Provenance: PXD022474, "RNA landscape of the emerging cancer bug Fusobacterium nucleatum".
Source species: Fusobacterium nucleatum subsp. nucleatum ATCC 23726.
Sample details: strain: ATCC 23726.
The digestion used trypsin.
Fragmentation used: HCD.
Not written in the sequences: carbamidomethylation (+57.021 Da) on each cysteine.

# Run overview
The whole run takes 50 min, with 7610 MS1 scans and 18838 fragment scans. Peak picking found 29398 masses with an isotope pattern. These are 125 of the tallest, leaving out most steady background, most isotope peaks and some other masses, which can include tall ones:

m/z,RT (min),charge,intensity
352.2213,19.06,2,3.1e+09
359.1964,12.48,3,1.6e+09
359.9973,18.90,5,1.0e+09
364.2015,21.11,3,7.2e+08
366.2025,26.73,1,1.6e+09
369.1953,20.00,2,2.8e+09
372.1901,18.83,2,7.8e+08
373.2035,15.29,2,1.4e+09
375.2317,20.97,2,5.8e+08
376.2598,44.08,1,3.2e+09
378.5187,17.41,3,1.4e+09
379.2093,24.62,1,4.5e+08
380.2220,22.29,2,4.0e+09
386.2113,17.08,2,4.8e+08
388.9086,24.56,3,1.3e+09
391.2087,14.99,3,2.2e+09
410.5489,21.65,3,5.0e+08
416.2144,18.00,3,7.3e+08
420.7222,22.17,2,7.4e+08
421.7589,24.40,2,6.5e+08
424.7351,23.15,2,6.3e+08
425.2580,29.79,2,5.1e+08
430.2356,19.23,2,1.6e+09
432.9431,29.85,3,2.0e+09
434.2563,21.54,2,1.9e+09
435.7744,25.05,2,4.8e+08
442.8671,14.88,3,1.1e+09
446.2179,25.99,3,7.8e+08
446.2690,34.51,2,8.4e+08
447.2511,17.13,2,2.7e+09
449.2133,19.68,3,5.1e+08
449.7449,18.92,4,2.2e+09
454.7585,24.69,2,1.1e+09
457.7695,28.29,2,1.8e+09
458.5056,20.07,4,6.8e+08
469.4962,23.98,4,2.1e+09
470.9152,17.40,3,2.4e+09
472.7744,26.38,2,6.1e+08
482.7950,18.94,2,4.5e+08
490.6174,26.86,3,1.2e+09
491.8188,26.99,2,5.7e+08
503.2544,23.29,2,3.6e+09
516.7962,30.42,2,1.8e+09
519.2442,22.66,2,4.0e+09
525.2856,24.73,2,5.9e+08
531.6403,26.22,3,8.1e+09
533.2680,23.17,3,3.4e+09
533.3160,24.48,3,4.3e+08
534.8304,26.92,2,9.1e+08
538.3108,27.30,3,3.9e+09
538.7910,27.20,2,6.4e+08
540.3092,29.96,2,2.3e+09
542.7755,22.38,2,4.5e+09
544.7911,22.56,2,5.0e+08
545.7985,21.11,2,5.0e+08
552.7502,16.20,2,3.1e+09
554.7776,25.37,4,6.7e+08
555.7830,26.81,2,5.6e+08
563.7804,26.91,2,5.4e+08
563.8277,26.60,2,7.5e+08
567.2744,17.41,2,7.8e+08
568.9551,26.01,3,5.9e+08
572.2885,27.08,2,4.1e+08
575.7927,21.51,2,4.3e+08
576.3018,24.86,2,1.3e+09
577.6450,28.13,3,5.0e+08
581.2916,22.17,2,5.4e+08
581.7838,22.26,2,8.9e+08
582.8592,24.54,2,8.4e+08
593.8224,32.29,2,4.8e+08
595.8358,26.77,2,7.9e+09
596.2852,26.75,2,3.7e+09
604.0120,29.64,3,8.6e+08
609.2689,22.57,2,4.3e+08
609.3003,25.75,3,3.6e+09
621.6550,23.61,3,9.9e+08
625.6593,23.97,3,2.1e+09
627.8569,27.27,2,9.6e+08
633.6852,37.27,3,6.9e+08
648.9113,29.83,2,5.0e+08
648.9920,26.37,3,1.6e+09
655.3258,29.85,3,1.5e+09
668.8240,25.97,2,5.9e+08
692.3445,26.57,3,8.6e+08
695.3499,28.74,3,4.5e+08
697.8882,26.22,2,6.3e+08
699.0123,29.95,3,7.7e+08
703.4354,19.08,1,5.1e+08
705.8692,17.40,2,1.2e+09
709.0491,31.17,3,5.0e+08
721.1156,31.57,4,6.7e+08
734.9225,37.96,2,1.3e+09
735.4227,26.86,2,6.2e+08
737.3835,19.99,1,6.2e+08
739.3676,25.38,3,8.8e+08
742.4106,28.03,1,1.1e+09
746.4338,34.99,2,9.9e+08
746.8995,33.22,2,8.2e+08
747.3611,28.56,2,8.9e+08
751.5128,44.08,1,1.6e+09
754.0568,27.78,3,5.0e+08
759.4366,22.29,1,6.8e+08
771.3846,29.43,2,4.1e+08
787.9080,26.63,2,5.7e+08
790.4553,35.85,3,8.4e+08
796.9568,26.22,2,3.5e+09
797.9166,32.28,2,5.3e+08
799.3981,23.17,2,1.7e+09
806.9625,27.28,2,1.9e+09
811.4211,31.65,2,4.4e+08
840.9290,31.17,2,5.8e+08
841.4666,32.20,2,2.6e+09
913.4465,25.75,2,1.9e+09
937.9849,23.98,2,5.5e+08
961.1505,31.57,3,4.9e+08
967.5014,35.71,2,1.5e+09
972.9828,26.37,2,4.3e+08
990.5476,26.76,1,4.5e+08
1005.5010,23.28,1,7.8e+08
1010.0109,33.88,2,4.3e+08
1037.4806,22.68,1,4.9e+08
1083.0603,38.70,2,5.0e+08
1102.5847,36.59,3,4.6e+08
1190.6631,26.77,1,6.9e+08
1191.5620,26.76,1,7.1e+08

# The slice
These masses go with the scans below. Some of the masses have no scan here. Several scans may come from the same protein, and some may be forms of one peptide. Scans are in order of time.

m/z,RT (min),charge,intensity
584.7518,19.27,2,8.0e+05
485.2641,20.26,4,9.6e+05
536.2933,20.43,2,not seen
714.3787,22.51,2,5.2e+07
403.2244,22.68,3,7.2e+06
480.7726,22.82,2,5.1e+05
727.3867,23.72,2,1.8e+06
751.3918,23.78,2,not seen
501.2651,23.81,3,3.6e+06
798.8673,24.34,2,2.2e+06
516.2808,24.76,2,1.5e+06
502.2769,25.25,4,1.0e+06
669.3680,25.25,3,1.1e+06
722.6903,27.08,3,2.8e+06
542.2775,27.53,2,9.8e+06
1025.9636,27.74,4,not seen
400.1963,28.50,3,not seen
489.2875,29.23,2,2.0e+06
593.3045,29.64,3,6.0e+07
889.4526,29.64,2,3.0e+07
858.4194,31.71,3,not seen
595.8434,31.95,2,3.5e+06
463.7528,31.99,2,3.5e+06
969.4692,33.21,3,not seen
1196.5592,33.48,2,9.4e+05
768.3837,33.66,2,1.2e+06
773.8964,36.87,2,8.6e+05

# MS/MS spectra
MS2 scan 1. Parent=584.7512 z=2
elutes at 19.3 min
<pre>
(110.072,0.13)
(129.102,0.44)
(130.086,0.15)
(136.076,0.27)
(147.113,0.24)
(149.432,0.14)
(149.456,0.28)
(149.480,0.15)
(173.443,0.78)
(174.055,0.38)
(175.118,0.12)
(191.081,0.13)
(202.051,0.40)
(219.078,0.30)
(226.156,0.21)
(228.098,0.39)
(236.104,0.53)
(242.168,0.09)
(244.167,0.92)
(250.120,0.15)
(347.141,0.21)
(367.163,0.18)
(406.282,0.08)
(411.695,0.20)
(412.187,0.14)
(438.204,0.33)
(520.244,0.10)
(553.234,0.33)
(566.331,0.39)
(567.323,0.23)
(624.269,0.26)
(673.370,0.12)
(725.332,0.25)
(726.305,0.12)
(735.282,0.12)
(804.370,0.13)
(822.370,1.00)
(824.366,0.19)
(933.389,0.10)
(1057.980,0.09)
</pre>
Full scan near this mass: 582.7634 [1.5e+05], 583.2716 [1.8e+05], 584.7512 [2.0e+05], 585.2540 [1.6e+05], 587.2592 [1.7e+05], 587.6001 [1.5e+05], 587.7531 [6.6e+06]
Peaks accounted for: nothing assigned
What it could be: unassigned

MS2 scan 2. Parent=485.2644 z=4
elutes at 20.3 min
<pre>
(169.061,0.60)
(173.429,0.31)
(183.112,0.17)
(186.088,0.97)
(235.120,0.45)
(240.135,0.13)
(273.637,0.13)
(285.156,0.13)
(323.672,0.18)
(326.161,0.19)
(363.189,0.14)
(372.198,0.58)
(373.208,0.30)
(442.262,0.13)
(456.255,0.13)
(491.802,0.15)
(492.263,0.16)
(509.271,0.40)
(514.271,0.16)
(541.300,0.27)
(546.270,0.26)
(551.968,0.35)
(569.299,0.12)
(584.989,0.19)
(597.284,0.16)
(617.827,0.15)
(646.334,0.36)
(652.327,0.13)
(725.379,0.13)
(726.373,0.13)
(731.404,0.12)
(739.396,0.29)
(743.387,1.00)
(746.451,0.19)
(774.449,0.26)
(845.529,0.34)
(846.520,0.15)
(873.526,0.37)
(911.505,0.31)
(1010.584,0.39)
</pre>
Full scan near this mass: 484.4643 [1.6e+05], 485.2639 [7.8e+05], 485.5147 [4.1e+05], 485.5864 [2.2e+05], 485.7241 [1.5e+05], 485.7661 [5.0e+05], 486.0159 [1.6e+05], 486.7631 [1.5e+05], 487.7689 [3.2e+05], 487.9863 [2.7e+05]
Peaks accounted for: nothing assigned
What it could be: none found

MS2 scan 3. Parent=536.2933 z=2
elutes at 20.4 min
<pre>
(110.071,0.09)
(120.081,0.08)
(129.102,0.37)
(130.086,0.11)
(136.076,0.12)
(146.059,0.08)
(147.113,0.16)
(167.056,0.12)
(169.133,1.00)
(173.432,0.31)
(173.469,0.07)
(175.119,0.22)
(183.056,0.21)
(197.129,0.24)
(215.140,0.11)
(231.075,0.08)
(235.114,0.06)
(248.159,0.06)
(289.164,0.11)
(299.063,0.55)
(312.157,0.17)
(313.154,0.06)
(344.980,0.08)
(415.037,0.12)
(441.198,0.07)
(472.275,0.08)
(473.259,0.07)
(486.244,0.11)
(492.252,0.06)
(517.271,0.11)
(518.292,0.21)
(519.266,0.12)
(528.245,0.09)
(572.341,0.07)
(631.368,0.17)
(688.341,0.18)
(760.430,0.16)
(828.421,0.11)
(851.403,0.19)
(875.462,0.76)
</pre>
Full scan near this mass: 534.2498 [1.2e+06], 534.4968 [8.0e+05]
Peaks accounted for: 129.102 (y1-18), 130.086 (y1-17), 147.113 (y1), 169.133 (a2), 197.129 (b2), 248.159 (y2), 312.157 (b3), 760.430 (y6), 875.462 (y7)
What it could be:
  VPDLRNETK | 55%
From: Glycosyltransferase RgtA/B/C/D-like domain-containing protein (HMPREF3221_01278, A0A133NV62), if the peptide is right

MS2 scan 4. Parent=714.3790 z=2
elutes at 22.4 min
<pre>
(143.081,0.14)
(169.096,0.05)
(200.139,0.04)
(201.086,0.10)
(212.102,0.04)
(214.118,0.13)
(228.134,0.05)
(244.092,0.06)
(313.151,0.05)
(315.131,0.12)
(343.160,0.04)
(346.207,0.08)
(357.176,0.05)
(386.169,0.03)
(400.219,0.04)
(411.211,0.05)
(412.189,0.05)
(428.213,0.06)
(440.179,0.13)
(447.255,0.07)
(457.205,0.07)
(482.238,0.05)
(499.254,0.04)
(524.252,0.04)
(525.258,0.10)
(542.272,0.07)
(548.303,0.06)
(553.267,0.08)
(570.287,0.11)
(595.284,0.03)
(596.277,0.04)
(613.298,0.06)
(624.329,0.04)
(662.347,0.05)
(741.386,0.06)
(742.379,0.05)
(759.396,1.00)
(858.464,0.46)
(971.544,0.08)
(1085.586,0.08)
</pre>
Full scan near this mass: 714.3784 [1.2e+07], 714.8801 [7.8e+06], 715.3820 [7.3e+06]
Peaks accounted for: 143.081 (b2), 200.139 (y2-18), 201.086 (AE internal), 212.102 (PN internal), 214.118 (b3), 228.134 (NI internal), 244.092 (EN internal), 313.151 (PNT internal), 315.131 (AEN internal), 343.160 (b4), 346.207 (y4), 357.176 (ENI internal), 386.169 (AAEN internal), 428.213 (AENI internal), 440.179 (b5-17), 447.255 (y5), 457.205 (b5), 548.303 (y6), 570.287 (b6), 662.347 (y7), 741.386 (y8-18), 759.396 (y8), 858.464 (y9), 971.544 (y10), 1085.586 (y11)
What it could be:
  AAAENIVPNTTGAAK | 99%
From: Glyceraldehyde-3-phosphate dehydrogenase (gap, D5RAR0)

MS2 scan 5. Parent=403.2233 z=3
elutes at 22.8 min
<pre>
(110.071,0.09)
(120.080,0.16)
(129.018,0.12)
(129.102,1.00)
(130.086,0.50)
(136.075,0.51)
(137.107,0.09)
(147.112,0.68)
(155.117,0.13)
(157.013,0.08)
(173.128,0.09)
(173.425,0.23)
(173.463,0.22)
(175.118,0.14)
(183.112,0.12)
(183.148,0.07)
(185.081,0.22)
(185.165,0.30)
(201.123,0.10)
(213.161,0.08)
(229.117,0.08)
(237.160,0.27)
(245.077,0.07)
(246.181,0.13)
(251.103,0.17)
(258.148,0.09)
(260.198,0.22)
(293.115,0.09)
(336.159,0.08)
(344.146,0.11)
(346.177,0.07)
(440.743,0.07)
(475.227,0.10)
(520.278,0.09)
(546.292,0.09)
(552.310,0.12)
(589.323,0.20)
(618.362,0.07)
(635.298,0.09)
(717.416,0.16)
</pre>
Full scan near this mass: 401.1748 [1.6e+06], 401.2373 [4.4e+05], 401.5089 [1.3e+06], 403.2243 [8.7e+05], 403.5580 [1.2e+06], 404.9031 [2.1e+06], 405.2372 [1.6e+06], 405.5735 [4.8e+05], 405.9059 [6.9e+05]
Peaks accounted for: 129.102 (y1-18), 130.086 (y1-17), 136.075 (immonium Y), 147.112 (y1), 173.128 (y3^2), 185.165 (a2), 213.161 (b2), 246.181 (y2), 344.146 (DEV internal), 440.743 (y7^2), 520.278 (LDYK internal), 546.292 (y9-17^2), 589.323 (y5), 717.416 (y6)
What it could be:
  VLDYKDEVVK | 95%
From: Putative dipeptidase (pepD2, D5RFX7)

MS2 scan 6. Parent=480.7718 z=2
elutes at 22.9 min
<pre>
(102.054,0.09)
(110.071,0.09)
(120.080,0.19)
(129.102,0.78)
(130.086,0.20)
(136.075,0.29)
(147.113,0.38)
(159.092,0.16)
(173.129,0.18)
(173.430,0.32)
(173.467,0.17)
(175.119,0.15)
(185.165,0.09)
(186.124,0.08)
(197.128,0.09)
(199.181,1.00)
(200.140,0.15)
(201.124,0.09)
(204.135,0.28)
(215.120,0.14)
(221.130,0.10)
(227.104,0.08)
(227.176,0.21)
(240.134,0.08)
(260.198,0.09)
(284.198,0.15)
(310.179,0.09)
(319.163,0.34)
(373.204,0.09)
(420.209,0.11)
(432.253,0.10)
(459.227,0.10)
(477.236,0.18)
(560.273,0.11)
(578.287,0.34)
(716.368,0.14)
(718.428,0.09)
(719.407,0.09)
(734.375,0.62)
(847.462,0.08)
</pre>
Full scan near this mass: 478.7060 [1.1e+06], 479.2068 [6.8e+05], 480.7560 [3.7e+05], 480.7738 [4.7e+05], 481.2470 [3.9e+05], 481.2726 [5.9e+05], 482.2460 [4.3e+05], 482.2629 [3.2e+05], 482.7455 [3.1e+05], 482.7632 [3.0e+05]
Peaks accounted for: 129.102 (y1-18), 130.086 (y1-17), 147.113 (y1), 173.129 (VT-28 internal), 186.124 (y2-18), 199.181 (a2), 201.124 (VT internal), 204.135 (y2), 227.176 (b2), 284.198 (b3), 319.163 (y3), 420.209 (y4), 459.227 (y5-18), 477.236 (y5), 560.273 (y6-18), 578.287 (y6), 716.368 (y8-18), 734.375 (y8), 847.462 (y9)
What it could be:
  IIGVTGTN(+0.98)GK | 99%
From: UDP-N-acetylmuramoyl-L-alanyl-D-glutamate--2,6-diaminopimelate ligase (murE, Q8R635)

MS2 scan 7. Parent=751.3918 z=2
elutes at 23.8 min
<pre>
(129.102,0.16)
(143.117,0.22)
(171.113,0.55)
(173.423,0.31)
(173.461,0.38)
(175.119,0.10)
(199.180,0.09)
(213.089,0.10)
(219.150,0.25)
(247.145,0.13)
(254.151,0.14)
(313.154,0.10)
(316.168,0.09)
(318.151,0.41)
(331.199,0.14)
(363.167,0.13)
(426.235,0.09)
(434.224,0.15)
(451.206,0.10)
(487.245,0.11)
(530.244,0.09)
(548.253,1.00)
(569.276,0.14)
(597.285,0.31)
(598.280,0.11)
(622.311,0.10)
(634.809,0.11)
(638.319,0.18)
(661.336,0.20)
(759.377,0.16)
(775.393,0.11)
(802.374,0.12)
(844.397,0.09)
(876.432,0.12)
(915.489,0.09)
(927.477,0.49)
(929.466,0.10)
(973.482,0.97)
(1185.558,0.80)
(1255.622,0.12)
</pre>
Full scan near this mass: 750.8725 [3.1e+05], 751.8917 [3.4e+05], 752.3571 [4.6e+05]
Peaks accounted for: 129.102 (y1-18), 219.150 (a2), 247.145 (b2), 316.168 (b3-18), 331.199 (y3), 622.311 (y6), 759.377 (y7), 927.477 (y9), 1255.622 (y13)
What it could be:
  VFSAGIPAHGAYPSK | 90%
From: Putative dipeptidase (pepD2, D5RFX7)
Probable co-eluting peptide: GLM(+15.99)PDPTNLPSGCK, 2+, precursor 751.85. Ions: 171.113 (b2), 318.151 (b3), 548.253 (y5), 661.336 (y6), 973.482 (y9), 1185.558 (y11)

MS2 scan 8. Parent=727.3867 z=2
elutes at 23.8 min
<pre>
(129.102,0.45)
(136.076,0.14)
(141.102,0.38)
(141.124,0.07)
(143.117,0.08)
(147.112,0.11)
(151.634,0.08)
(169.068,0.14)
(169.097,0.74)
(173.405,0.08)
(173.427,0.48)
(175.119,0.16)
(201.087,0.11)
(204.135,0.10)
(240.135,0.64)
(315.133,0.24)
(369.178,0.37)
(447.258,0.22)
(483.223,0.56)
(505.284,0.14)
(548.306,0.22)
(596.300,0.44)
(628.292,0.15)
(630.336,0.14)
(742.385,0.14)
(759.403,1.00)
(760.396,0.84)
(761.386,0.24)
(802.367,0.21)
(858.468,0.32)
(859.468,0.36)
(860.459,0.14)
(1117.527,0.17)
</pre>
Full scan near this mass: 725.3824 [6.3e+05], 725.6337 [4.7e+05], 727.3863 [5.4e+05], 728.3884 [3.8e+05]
Relative to scan 4, this peptide measures about 26.02 Da heavier. Shared peaks include scan 4's y5, y6, y8 and y9. Shifted by that mass: that scan's b2 to 169.097, b3 to 240.135, b4 to 369.178, b5 to 483.223, b6 to 596.300.
Peaks accounted for: 129.102 (y1-18), 141.102 (a2), 147.112 (y1), 169.097 (b2), 201.087 (AE internal), 240.135 (b3), 315.133 (AEN internal), 369.178 (b4), 447.258 (y5), 483.223 (b5), 548.306 (y6), 596.300 (b6), 742.385 (y8-17), 759.403 (y8), 858.468 (y9)
What it could be:
  (+26.02)-AAAENIVPNTTGAAK | 90%
From: Glyceraldehyde-3-phosphate dehydrogenase (gap, D5RAR0)

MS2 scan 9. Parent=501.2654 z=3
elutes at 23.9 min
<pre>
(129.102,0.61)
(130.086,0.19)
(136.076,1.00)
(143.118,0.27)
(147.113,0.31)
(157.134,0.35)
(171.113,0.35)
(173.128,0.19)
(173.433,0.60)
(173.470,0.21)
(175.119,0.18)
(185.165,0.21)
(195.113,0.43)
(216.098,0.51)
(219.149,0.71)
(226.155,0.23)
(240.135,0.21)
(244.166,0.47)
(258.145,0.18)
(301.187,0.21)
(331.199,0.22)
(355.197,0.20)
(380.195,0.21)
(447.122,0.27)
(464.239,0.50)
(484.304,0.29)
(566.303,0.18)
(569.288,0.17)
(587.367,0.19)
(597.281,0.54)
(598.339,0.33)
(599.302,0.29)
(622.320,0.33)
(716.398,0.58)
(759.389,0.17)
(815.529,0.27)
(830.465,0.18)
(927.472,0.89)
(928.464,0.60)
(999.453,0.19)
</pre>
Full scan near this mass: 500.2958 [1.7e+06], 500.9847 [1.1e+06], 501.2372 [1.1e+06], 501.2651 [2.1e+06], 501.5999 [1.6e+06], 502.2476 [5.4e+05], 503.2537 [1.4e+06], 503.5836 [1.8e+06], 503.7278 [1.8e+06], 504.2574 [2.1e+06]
Same neutral mass as scan 7, in a different charge state and at about the same time. The peaks in common include scan 7's y3, y6, y7 and y9.
Peaks accounted for: 129.102 (y1-18), 130.086 (y1-17), 136.076 (immonium Y), 147.113 (y1), 216.098 (SAG internal), 219.149 (a2), 331.199 (y3), 380.195 (y7^2), 464.239 (y9^2), 597.281 (PAHGAY internal), 622.320 (y6), 759.389 (y7), 927.472 (y9)
What it could be:
  VFSAGIPAHGAYPSK | 85%
From: Putative dipeptidase (pepD2, D5RFX7)

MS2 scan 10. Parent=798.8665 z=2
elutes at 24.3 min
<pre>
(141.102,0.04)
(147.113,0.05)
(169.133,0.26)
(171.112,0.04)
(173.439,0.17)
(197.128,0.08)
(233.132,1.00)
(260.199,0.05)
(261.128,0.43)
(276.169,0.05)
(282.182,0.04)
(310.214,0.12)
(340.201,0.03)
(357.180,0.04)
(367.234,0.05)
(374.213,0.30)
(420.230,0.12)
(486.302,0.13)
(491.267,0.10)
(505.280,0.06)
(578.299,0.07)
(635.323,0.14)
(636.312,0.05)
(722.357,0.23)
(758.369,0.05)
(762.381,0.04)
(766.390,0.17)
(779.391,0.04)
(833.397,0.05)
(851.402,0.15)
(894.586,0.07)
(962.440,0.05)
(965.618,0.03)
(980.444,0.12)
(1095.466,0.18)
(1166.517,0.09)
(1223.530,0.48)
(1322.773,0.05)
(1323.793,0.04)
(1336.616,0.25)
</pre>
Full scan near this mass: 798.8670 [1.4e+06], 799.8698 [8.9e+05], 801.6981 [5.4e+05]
Peaks accounted for: 147.113 (y1), 171.112 (LG internal), 197.128 (b2-64), 233.132 (a2), 260.199 (y2), 261.128 (b2), 310.214 (b3-64), 357.180 (LGAD internal), 367.234 (b4-64), 374.213 (b3), 420.230 (y3), 491.267 (y4), 578.299 (y5), 635.323 (y6), 722.357 (y7), 833.397 (y8-18), 851.402 (y8), 962.440 (y9-18), 980.444 (y9), 1095.466 (y10), 1166.517 (y11), 1223.530 (y12), 1336.616 (y13)
What it could be:
  M(+15.99)ILGADEESGSACLK | 99%
From: Putative dipeptidase (pepD2, D5RFX7)

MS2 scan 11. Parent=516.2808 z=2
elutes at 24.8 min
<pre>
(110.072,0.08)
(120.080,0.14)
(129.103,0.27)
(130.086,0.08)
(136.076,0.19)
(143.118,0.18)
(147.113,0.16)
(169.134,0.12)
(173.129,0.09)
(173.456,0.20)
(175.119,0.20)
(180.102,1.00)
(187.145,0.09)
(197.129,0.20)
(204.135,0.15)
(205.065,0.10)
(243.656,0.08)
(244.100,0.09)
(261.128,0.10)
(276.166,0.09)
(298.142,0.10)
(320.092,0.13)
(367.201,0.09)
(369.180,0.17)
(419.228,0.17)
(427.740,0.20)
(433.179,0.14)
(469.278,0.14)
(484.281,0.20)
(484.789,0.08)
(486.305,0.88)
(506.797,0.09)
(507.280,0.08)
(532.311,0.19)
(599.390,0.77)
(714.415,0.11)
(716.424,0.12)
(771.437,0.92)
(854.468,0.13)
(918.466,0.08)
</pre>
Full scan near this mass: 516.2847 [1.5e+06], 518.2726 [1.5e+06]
Peaks accounted for: 175.119 (y1), 197.129 (b2-64), 205.065 (M(+15.99)G internal), 243.656 (y4^2), 261.128 (b2), 276.166 (y2), 320.092 (M(+15.99)GD internal), 369.180 (b4-64), 433.179 (b4), 469.278 (y4-17), 484.281 (prec-64^2), 486.305 (y4), 507.280 (prec-18^2), 599.390 (y5), 714.415 (y6), 771.437 (y7), 918.466 (y8)
What it could be:
  LM(+15.99)GDIPITR | 99%
From: UDP-N-acetylmuramoyl-L-alanyl-D-glutamate--2,6-diaminopimelate ligase (murE, Q8R635)

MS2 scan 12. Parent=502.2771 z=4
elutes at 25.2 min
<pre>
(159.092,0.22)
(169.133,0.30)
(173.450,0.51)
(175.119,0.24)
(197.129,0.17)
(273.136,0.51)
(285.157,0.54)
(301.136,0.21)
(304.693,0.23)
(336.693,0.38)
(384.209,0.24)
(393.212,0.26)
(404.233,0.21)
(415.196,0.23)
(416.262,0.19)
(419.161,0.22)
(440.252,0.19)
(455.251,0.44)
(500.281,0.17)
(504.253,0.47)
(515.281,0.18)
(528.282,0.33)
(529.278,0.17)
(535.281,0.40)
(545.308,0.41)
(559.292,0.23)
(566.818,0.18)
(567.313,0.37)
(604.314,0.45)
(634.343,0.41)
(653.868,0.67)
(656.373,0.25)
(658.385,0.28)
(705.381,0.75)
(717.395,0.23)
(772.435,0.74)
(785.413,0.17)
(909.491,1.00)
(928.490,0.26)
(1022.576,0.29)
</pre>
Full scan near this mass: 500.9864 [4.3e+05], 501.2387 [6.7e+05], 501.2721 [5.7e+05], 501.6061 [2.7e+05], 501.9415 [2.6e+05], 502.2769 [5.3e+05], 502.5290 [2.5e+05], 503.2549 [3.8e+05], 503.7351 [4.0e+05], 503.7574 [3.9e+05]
Peaks accounted for: 169.133 (PV-28 internal), 175.119 (y1), 197.129 (PV internal), 285.157 (GVQ internal), 384.209 (y9^3), 416.262 (y3), 440.252 (b4-64), 455.251 (y7^2), 504.253 (b4), 528.282 (y4-17), 545.308 (y4), 566.818 (y9-18^2), 567.313 (y9-17^2), 653.868 (y11^2), 658.385 (y5), 772.435 (y6), 909.491 (y7), 1022.576 (y8)
What it could be:
  LKDM(+15.99)PVGVQIHNIELQR | 99%
From: Large ribosomal subunit protein uL2 (rplB, Q8RIF8)

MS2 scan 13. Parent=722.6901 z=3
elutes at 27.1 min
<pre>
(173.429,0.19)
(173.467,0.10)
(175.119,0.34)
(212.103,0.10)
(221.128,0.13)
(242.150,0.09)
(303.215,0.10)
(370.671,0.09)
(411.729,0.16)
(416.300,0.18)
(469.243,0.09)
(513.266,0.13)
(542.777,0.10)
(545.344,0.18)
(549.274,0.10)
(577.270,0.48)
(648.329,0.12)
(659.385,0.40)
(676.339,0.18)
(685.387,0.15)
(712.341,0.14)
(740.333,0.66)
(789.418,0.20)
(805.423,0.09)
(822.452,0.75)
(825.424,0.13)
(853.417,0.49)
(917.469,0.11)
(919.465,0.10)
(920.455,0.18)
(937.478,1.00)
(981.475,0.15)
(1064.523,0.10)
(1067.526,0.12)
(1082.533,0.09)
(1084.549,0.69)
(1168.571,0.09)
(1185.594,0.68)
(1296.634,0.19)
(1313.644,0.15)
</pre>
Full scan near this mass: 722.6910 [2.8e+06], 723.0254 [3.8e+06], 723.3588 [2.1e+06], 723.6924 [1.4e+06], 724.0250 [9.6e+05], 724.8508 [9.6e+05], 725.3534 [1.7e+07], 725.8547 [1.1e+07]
Peaks accounted for: 175.119 (y1), 242.150 (LQ internal), 303.215 (y2), 370.671 (b6^2), 411.729 (y6^2), 416.300 (y3), 469.243 (y7^2), 513.266 (b5-64), 542.777 (y8^2), 545.344 (y4), 549.274 (a5), 577.270 (b5), 648.329 (y10-18^2), 659.385 (y5), 712.341 (a6), 740.333 (b6), 789.418 (b7-64), 805.423 (y6-17), 822.452 (y6), 825.424 (a7), 853.417 (b7), 919.465 (y7-18), 920.455 (y7-17), 937.478 (y7), 981.475 (b8), 1064.523 (b9-18), 1067.526 (y8-17), 1082.533 (b9), 1084.549 (y8), 1168.571 (y9-17), 1185.594 (y9), 1296.634 (y10-17), 1313.644 (y10)
What it could be:
  KSDM(+15.99)VYLQTFDYNELKR | 99%
From: glycerophosphodiester phosphodiesterase (glpQ, D5REY0)

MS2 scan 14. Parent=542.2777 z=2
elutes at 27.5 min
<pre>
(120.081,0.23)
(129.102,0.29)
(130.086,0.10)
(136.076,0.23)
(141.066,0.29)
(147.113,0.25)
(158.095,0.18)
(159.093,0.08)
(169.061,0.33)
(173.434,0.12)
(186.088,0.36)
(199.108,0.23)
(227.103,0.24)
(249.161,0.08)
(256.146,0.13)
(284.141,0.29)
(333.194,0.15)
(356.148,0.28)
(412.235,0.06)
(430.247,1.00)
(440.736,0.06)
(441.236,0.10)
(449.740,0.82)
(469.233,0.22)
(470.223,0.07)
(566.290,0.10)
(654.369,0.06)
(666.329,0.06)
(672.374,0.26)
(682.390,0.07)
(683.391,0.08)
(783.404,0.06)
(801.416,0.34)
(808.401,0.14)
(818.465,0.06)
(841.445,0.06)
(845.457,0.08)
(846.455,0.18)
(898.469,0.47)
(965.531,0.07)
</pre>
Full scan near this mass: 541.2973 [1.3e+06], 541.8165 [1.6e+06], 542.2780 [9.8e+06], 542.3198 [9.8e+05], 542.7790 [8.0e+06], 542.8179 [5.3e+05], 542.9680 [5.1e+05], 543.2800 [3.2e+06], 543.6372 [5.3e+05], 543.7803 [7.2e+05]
Peaks accounted for: 129.102 (y1-18), 130.086 (y1-17), 147.113 (y1), 158.095 (a2), 159.093 (immonium W), 169.061 (b2-17), 186.088 (b2), 199.108 (PE-28 internal), 227.103 (PE internal), 256.146 (PW-28 internal), 284.141 (PW internal), 333.194 (y2), 356.148 (PEE internal), 412.235 (y3-18), 430.247 (y3), 440.736 (y7-18^2), 449.740 (y7^2), 469.233 (PEEL internal), 654.369 (y5-18), 672.374 (y5), 783.404 (y6-18), 801.416 (y6), 898.469 (y7)
What it could be:
  ANPEELPWK | 99%
From: Glyceraldehyde-3-phosphate dehydrogenase (gap, D5RAR0)

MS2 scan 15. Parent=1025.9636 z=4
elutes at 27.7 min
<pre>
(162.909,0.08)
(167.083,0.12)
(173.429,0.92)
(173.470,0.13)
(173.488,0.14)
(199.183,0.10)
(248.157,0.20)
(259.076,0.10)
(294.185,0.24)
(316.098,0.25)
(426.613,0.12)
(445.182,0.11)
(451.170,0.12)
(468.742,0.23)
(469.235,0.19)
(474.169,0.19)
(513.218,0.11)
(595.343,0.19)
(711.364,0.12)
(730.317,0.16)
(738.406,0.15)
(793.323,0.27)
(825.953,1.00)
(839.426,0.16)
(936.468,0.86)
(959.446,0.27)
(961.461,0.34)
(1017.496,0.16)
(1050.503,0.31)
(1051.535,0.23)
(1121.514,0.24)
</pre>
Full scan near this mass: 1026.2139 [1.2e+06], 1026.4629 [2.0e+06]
Peaks accounted for: 259.076 (b2-18), 294.185 (y2), 316.098 (b3-18), 468.742 (y8^2), 474.169 (PTCD internal), 595.343 (y5), 793.323 (b7-18), 839.426 (y7), 936.468 (y8), 1050.503 (y9)
What it could be:
  EM(+15.99)GYTNVYPVKEQEKPDGNFPTCDYANPEDTTVFK with an M+1 precursor | 60%
From: Phosphoglucomutase/phosphomannomutase, alpha/beta/alpha domain II (pgm, D5RAG9), if the peptide is right

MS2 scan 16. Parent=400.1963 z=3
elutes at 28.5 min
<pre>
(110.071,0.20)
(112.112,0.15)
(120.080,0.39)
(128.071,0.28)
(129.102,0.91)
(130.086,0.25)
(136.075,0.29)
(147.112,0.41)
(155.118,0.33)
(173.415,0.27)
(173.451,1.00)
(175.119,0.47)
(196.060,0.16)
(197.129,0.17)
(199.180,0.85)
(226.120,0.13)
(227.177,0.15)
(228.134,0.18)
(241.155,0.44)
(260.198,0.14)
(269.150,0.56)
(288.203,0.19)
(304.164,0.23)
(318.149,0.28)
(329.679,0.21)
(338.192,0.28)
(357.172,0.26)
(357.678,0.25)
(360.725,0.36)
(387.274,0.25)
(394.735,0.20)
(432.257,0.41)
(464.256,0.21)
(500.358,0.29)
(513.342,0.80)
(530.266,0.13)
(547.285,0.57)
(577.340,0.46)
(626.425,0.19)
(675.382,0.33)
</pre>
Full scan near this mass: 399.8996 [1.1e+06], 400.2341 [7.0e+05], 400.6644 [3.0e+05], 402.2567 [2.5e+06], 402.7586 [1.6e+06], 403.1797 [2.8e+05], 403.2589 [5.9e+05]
Peaks accounted for: nothing assigned
What it could be: unassigned

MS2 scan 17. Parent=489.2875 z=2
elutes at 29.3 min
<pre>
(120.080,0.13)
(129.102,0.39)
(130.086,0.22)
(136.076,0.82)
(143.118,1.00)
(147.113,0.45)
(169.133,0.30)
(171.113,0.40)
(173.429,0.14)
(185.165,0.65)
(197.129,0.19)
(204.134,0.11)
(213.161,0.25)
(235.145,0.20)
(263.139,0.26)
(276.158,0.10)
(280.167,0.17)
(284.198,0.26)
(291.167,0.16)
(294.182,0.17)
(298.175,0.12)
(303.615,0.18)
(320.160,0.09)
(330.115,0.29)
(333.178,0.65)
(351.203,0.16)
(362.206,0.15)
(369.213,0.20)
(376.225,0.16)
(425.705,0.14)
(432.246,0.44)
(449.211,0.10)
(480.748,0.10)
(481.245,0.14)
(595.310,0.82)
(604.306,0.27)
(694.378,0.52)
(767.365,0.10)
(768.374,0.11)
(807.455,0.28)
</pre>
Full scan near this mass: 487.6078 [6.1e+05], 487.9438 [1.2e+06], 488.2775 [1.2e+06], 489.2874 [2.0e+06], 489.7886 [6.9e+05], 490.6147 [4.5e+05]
Peaks accounted for: 129.102 (y1-18), 130.086 (y1-17), 136.076 (immonium Y), 143.118 (a2), 147.113 (y1), 171.113 (b2), 185.165 (LV-28 internal), 213.161 (LV internal), 235.145 (VY-28 internal), 263.139 (VY internal), 276.158 (y2), 284.198 (b3), 320.160 (YVG internal), 333.178 (y3), 362.206 (VYV internal), 376.225 (LVY internal), 432.246 (y4), 595.310 (y5), 694.378 (y6), 807.455 (y7)
What it could be:
  GLLVYVGEK | 99%
From: Phosphoglucomutase/phosphomannomutase, alpha/beta/alpha domain II (pgm, D5RAG9)

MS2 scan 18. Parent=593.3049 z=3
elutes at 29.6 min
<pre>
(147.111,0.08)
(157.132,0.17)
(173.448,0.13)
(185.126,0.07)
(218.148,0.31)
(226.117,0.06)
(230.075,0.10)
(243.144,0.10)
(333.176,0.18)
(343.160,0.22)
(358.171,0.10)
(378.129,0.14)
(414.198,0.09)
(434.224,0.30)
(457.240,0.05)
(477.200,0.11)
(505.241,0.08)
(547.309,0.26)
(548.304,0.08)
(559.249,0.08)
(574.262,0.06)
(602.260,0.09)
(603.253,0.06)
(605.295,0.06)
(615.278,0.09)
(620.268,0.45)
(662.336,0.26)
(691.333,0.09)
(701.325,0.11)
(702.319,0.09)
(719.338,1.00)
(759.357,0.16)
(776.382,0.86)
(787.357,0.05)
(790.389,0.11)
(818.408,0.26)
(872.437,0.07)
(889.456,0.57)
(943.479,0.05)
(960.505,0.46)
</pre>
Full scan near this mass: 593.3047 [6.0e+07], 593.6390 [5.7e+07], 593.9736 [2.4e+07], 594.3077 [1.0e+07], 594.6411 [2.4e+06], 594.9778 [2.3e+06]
Peaks accounted for: 147.111 (y1), 218.148 (y2), 226.117 (b2-17), 230.075 (ND internal), 243.144 (b2), 333.176 (y3), 343.160 (IND internal), 358.171 (b3), 378.129 (DFD internal), 414.198 (AIND internal), 434.224 (y4), 477.200 (DFDV internal), 505.241 (b4), 547.309 (y5), 602.260 (b5-18), 620.268 (b5), 662.336 (y6), 701.325 (b6-18), 702.319 (b6-17), 719.338 (b6), 759.357 (y7-17), 776.382 (y7), 818.408 (b7), 872.437 (y8-17), 889.456 (b8), 943.479 (y9-17), 960.505 (y9)
What it could be:
  NKDFDVVAINDLTDAK | 99%
From: Glyceraldehyde-3-phosphate dehydrogenase (gap, D5RAR0)

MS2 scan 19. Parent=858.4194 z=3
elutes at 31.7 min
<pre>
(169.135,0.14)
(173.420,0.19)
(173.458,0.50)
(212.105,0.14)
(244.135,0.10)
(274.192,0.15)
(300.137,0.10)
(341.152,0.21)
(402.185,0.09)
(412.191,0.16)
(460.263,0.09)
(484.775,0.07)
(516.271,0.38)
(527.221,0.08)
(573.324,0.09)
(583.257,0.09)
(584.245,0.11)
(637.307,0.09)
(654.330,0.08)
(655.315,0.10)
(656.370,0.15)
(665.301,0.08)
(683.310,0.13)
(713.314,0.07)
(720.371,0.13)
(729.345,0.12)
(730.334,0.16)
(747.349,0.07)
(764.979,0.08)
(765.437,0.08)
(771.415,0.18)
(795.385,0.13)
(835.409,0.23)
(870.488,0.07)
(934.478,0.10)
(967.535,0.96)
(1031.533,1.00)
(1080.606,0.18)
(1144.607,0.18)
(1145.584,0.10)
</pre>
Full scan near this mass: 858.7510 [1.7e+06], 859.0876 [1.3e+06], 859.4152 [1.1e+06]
Peaks accounted for: 274.192 (y2), 300.137 (b4), 341.152 (PNE internal), 412.191 (PNEA internal), 460.263 (y4), 516.271 (y9^2), 583.257 (PNEANG internal), 720.371 (y6), 729.345 (b8-18), 730.334 (b8-17), 747.349 (b8), 835.409 (y7), 934.478 (y8), 967.535 (y9-64), 1031.533 (y9), 1144.607 (y10)
What it could be:
  GGNAFNSVPNEANGVIPVDM(+15.99)LGEVR with an M+1 precursor | 75%
  GGNAFNSVPNEAN(+0.98)GVIPVDM(+15.99)LGEVR | 10%
From: Putative dipeptidase (pepD2, D5RFX7)

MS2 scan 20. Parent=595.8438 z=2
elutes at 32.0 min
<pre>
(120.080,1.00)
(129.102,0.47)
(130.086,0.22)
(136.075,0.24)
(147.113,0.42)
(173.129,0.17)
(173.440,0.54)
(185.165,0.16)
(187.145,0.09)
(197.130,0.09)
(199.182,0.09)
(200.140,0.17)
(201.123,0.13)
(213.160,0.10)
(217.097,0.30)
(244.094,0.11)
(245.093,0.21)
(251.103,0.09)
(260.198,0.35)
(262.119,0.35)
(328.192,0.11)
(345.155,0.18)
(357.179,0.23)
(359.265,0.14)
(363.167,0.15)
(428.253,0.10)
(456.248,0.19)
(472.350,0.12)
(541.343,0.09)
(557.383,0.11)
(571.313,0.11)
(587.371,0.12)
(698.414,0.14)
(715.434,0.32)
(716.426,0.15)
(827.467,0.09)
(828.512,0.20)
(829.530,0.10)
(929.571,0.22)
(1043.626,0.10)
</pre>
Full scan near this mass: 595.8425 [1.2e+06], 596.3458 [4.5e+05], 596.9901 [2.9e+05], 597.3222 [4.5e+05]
Peaks accounted for: 120.080 (immonium F), 129.102 (y1-18), 130.086 (y1-17), 147.113 (y1), 185.165 (LV-28 internal), 213.160 (LV internal), 244.094 (QD internal), 245.093 (b2-17), 260.198 (y2), 262.119 (b2), 345.155 (b3-18), 357.179 (LQD internal), 359.265 (y3), 363.167 (b3), 456.248 (QDLV internal), 472.350 (y4), 587.371 (y5), 698.414 (y6-17), 715.434 (y6), 828.512 (y7), 929.571 (y8), 1043.626 (y9)
What it could be:
  FNTLQDLVIK | 99%
From: Putative dipeptidase (pepD2, D5RFX7)

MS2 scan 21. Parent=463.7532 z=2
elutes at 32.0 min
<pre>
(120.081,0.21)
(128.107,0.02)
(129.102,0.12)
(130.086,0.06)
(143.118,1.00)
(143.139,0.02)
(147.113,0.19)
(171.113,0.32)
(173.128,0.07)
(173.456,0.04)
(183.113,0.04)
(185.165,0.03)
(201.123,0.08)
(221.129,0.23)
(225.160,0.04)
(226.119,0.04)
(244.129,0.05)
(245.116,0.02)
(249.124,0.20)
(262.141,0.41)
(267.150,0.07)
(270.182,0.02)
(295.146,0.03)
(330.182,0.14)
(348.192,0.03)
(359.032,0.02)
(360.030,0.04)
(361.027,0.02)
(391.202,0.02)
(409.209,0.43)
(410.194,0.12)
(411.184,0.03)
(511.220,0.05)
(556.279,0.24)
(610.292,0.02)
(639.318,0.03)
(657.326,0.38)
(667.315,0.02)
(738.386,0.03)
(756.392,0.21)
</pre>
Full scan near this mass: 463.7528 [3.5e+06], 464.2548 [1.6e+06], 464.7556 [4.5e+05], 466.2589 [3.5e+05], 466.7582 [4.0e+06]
Peaks accounted for: 120.081 (immonium F), 129.102 (y1-18), 130.086 (y1-17), 143.118 (a2), 147.113 (y1), 171.113 (b2), 173.128 (VT-28 internal), 183.113 (VT-18 internal), 201.123 (VT internal), 221.129 (TF-28 internal), 244.129 (y2-18), 245.116 (y2-17), 249.124 (TF internal), 262.141 (y2), 267.150 (FF-28 internal), 270.182 (b3), 295.146 (FF internal), 330.182 (VTF-18 internal), 348.192 (VTF internal), 391.202 (y3-18), 409.209 (y3), 511.220 (TFFD internal), 556.279 (y4), 639.318 (y5-18), 657.326 (y5), 738.386 (y6-18), 756.392 (y6)
What it could be:
  GLVTFFDK | 99%
From: Putative dipeptidase (pepD2, D5RFX7)

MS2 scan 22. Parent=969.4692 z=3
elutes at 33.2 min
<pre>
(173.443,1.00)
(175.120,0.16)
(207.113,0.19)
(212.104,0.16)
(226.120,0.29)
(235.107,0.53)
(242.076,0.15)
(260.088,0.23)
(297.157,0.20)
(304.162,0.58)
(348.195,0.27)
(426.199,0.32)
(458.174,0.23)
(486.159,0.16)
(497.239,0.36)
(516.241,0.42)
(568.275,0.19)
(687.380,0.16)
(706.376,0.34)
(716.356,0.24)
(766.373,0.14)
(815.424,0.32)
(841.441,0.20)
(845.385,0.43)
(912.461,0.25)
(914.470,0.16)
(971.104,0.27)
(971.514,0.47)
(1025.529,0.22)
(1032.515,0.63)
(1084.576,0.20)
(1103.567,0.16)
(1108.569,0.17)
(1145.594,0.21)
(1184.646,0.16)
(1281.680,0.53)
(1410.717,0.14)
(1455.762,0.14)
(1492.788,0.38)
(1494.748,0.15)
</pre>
Peaks accounted for: nothing assigned
What it could be: unidentified

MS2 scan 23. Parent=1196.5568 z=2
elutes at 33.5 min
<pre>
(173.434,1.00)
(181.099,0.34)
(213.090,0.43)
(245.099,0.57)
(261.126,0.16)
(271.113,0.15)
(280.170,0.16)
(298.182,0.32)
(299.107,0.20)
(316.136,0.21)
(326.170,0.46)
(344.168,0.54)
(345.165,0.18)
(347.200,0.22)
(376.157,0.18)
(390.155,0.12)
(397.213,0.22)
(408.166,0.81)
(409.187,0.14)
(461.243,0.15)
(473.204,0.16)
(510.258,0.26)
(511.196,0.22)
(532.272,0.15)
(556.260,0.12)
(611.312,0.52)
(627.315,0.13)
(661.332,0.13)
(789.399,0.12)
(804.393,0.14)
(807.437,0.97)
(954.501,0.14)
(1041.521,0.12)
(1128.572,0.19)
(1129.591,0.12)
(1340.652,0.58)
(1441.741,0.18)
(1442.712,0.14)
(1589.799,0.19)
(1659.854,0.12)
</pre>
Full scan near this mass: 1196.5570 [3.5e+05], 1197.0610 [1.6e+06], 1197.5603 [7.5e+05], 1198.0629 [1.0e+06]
Peaks accounted for: 181.099 (b2-64), 213.090 (PD internal), 245.099 (b2), 261.126 (PY internal), 280.170 (PVT-18 internal), 298.182 (PVT internal), 347.200 (y3), 376.157 (YPD internal), 390.155 (b3-18), 397.213 (PDIA internal), 408.166 (b3), 461.243 (PVTY internal), 510.258 (y4), 611.312 (y5), 661.332 (PVTYAE internal), 807.437 (y7), 954.501 (y8), 1128.572 (y10), 1340.652 (y12)
What it could be:
  M(+15.99)PYPDIAFTPDSSFPVTYAEK | 90%
From: Putative dipeptidase (pepD2, D5RFX7)

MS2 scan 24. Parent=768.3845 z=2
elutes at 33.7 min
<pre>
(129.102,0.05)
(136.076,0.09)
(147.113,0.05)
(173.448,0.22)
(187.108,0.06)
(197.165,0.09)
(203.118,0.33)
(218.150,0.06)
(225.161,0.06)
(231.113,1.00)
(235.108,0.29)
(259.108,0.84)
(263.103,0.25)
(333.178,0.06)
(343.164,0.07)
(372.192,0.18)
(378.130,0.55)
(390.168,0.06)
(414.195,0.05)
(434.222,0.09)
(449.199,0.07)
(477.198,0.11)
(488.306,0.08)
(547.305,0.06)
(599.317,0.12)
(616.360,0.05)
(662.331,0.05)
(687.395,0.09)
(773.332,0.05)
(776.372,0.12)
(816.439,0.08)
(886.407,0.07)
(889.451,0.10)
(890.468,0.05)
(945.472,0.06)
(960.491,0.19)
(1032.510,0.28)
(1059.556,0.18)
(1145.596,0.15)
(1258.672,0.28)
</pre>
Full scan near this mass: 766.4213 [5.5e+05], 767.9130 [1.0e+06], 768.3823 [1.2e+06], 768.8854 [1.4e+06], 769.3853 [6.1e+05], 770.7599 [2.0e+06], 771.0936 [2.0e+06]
Against scan 18, this peptide measures about 242.14 Da lighter. Recurring here: that scan's y1, y2, y3, y4, y5, y6, y7 and y9. Shifted by that mass: that scan's b4 to 263.103 (b2 here), b5 to 378.130 (b3 here), b6 to 477.198 (b4 here).
Peaks accounted for: 129.102 (y1-18), 147.113 (y1), 218.150 (y2), 235.108 (a2), 263.103 (b2), 333.178 (y3), 378.130 (b3), 414.195 (AIND internal), 434.222 (y4), 449.199 (a4), 477.198 (b4), 547.305 (y5), 662.331 (y6), 776.372 (y7), 889.451 (y8), 960.491 (y9), 1059.556 (y10)
What it could be:
  DFDVVAINDLTDAK | 99%
From: Glyceraldehyde-3-phosphate dehydrogenase (gap, D5RAR0)

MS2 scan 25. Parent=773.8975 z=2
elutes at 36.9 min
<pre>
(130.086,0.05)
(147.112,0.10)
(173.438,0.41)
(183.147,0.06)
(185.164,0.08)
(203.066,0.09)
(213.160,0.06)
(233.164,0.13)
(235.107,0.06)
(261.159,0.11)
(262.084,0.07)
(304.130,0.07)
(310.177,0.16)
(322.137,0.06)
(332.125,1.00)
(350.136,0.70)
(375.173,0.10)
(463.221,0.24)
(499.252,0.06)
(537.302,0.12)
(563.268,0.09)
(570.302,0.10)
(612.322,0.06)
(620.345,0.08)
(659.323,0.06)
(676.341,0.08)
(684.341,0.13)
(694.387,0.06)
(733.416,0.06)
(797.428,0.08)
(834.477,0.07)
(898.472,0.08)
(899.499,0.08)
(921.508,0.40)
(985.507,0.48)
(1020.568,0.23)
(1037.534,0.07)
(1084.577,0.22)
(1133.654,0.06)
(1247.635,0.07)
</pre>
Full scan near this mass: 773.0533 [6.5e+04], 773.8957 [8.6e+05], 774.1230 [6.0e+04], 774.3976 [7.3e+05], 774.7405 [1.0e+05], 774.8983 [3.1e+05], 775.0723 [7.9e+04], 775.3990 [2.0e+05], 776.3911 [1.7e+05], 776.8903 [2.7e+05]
Peaks accounted for: 130.086 (y1-17), 147.112 (y1), 185.164 (LV-28 internal), 203.066 (b2), 213.160 (LV internal), 233.164 (FL-28 internal), 235.107 (SF internal), 261.159 (FL internal), 262.084 (M(+15.99)N internal), 310.177 (y2), 322.137 (a3), 332.125 (b3-18), 350.136 (b3), 375.173 (LM(+15.99)N internal), 463.221 (b4), 537.302 (y4), 620.345 (y5-64), 684.341 (y5), 797.428 (y6), 834.477 (y7-64), 898.472 (y7), 921.508 (y8-64), 985.507 (y8), 1084.577 (y9), 1133.654 (y10-64)
What it could be:
  DSFLVSTLM(+15.99)NIYK | 99%
From: Putative dipeptidase (pepD2, D5RFX7)

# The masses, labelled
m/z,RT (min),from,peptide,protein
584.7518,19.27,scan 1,no label,-
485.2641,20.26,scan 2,no label,-
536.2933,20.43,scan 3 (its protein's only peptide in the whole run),VPDLRNETK (uncertain),"Glycosyltransferase RgtA/B/C/D-like domain-containing protein (A0A133NV62), if the peptide is right (rests on one peptide)"
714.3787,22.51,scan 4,AAAENIVPNTTGAAK,gap
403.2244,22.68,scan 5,VLDYKDEVVK,pepD2
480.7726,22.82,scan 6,IIGVTGTN(+0.98)GK,murE
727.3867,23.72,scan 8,(+26.02)-AAAENIVPNTTGAAK,gap
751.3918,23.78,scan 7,VFSAGIPAHGAYPSK,pepD2
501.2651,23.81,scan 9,VFSAGIPAHGAYPSK,pepD2
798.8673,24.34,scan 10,M(+15.99)ILGADEESGSACLK,pepD2
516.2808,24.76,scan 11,LM(+15.99)GDIPITR,murE
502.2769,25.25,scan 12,LKDM(+15.99)PVGVQIHNIELQR,rplB
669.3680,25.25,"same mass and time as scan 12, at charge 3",LKDM(+15.99)PVGVQIHNIELQR,rplB
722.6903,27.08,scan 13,KSDM(+15.99)VYLQTFDYNELKR,glpQ
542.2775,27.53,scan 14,ANPEELPWK,gap
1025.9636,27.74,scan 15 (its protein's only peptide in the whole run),EM(+15.99)GYTNVYPVKEQEKPDGNFPTCDYANPEDTTVFK with an M+1 precursor (uncertain),"pgm, if the peptide is right (rests on one peptide)"
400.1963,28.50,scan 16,no label,-
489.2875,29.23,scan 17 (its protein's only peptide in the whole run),GLLVYVGEK,pgm (rests on one peptide)
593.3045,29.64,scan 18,NKDFDVVAINDLTDAK,gap
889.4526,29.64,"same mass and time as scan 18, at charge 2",NKDFDVVAINDLTDAK,gap
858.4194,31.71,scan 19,GGNAFNSVPNEANGVIPVDM(+15.99)LGEVR with an M+1 precursor (uncertain),pepD2
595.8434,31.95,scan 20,FNTLQDLVIK,pepD2
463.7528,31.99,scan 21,GLVTFFDK,pepD2
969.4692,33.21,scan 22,no label,-
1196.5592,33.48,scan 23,M(+15.99)PYPDIAFTPDSSFPVTYAEK,pepD2
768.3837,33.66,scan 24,DFDVVAINDLTDAK,gap
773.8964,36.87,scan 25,DSFLVSTLM(+15.99)NIYK,pepD2

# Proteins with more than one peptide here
- Scans 4, 8, 14, 18 and 24: 4 peptides of Glyceraldehyde-3-phosphate dehydrogenase (gap, D5RAR0). These scans cover residues 24-39, 78-86 and 201-215 of its 335 residues.
- Scans 5, 7, 9, 10, 19, 20, 21, 23 and 25: 8 peptides of Putative dipeptidase (pepD2, D5RFX7). These scans cover residues 7-16, 142-156, 164-184, 195-229, 245-259, 283-290 and 373-385 of its 452 residues.
- Scans 6 and 11: 2 peptides of UDP-N-acetylmuramoyl-L-alanyl-D-glutamate--2,6-diaminopimelate ligase (murE, Q8R635). These scans cover residues 103-112 and 122-130 of its 485 residues.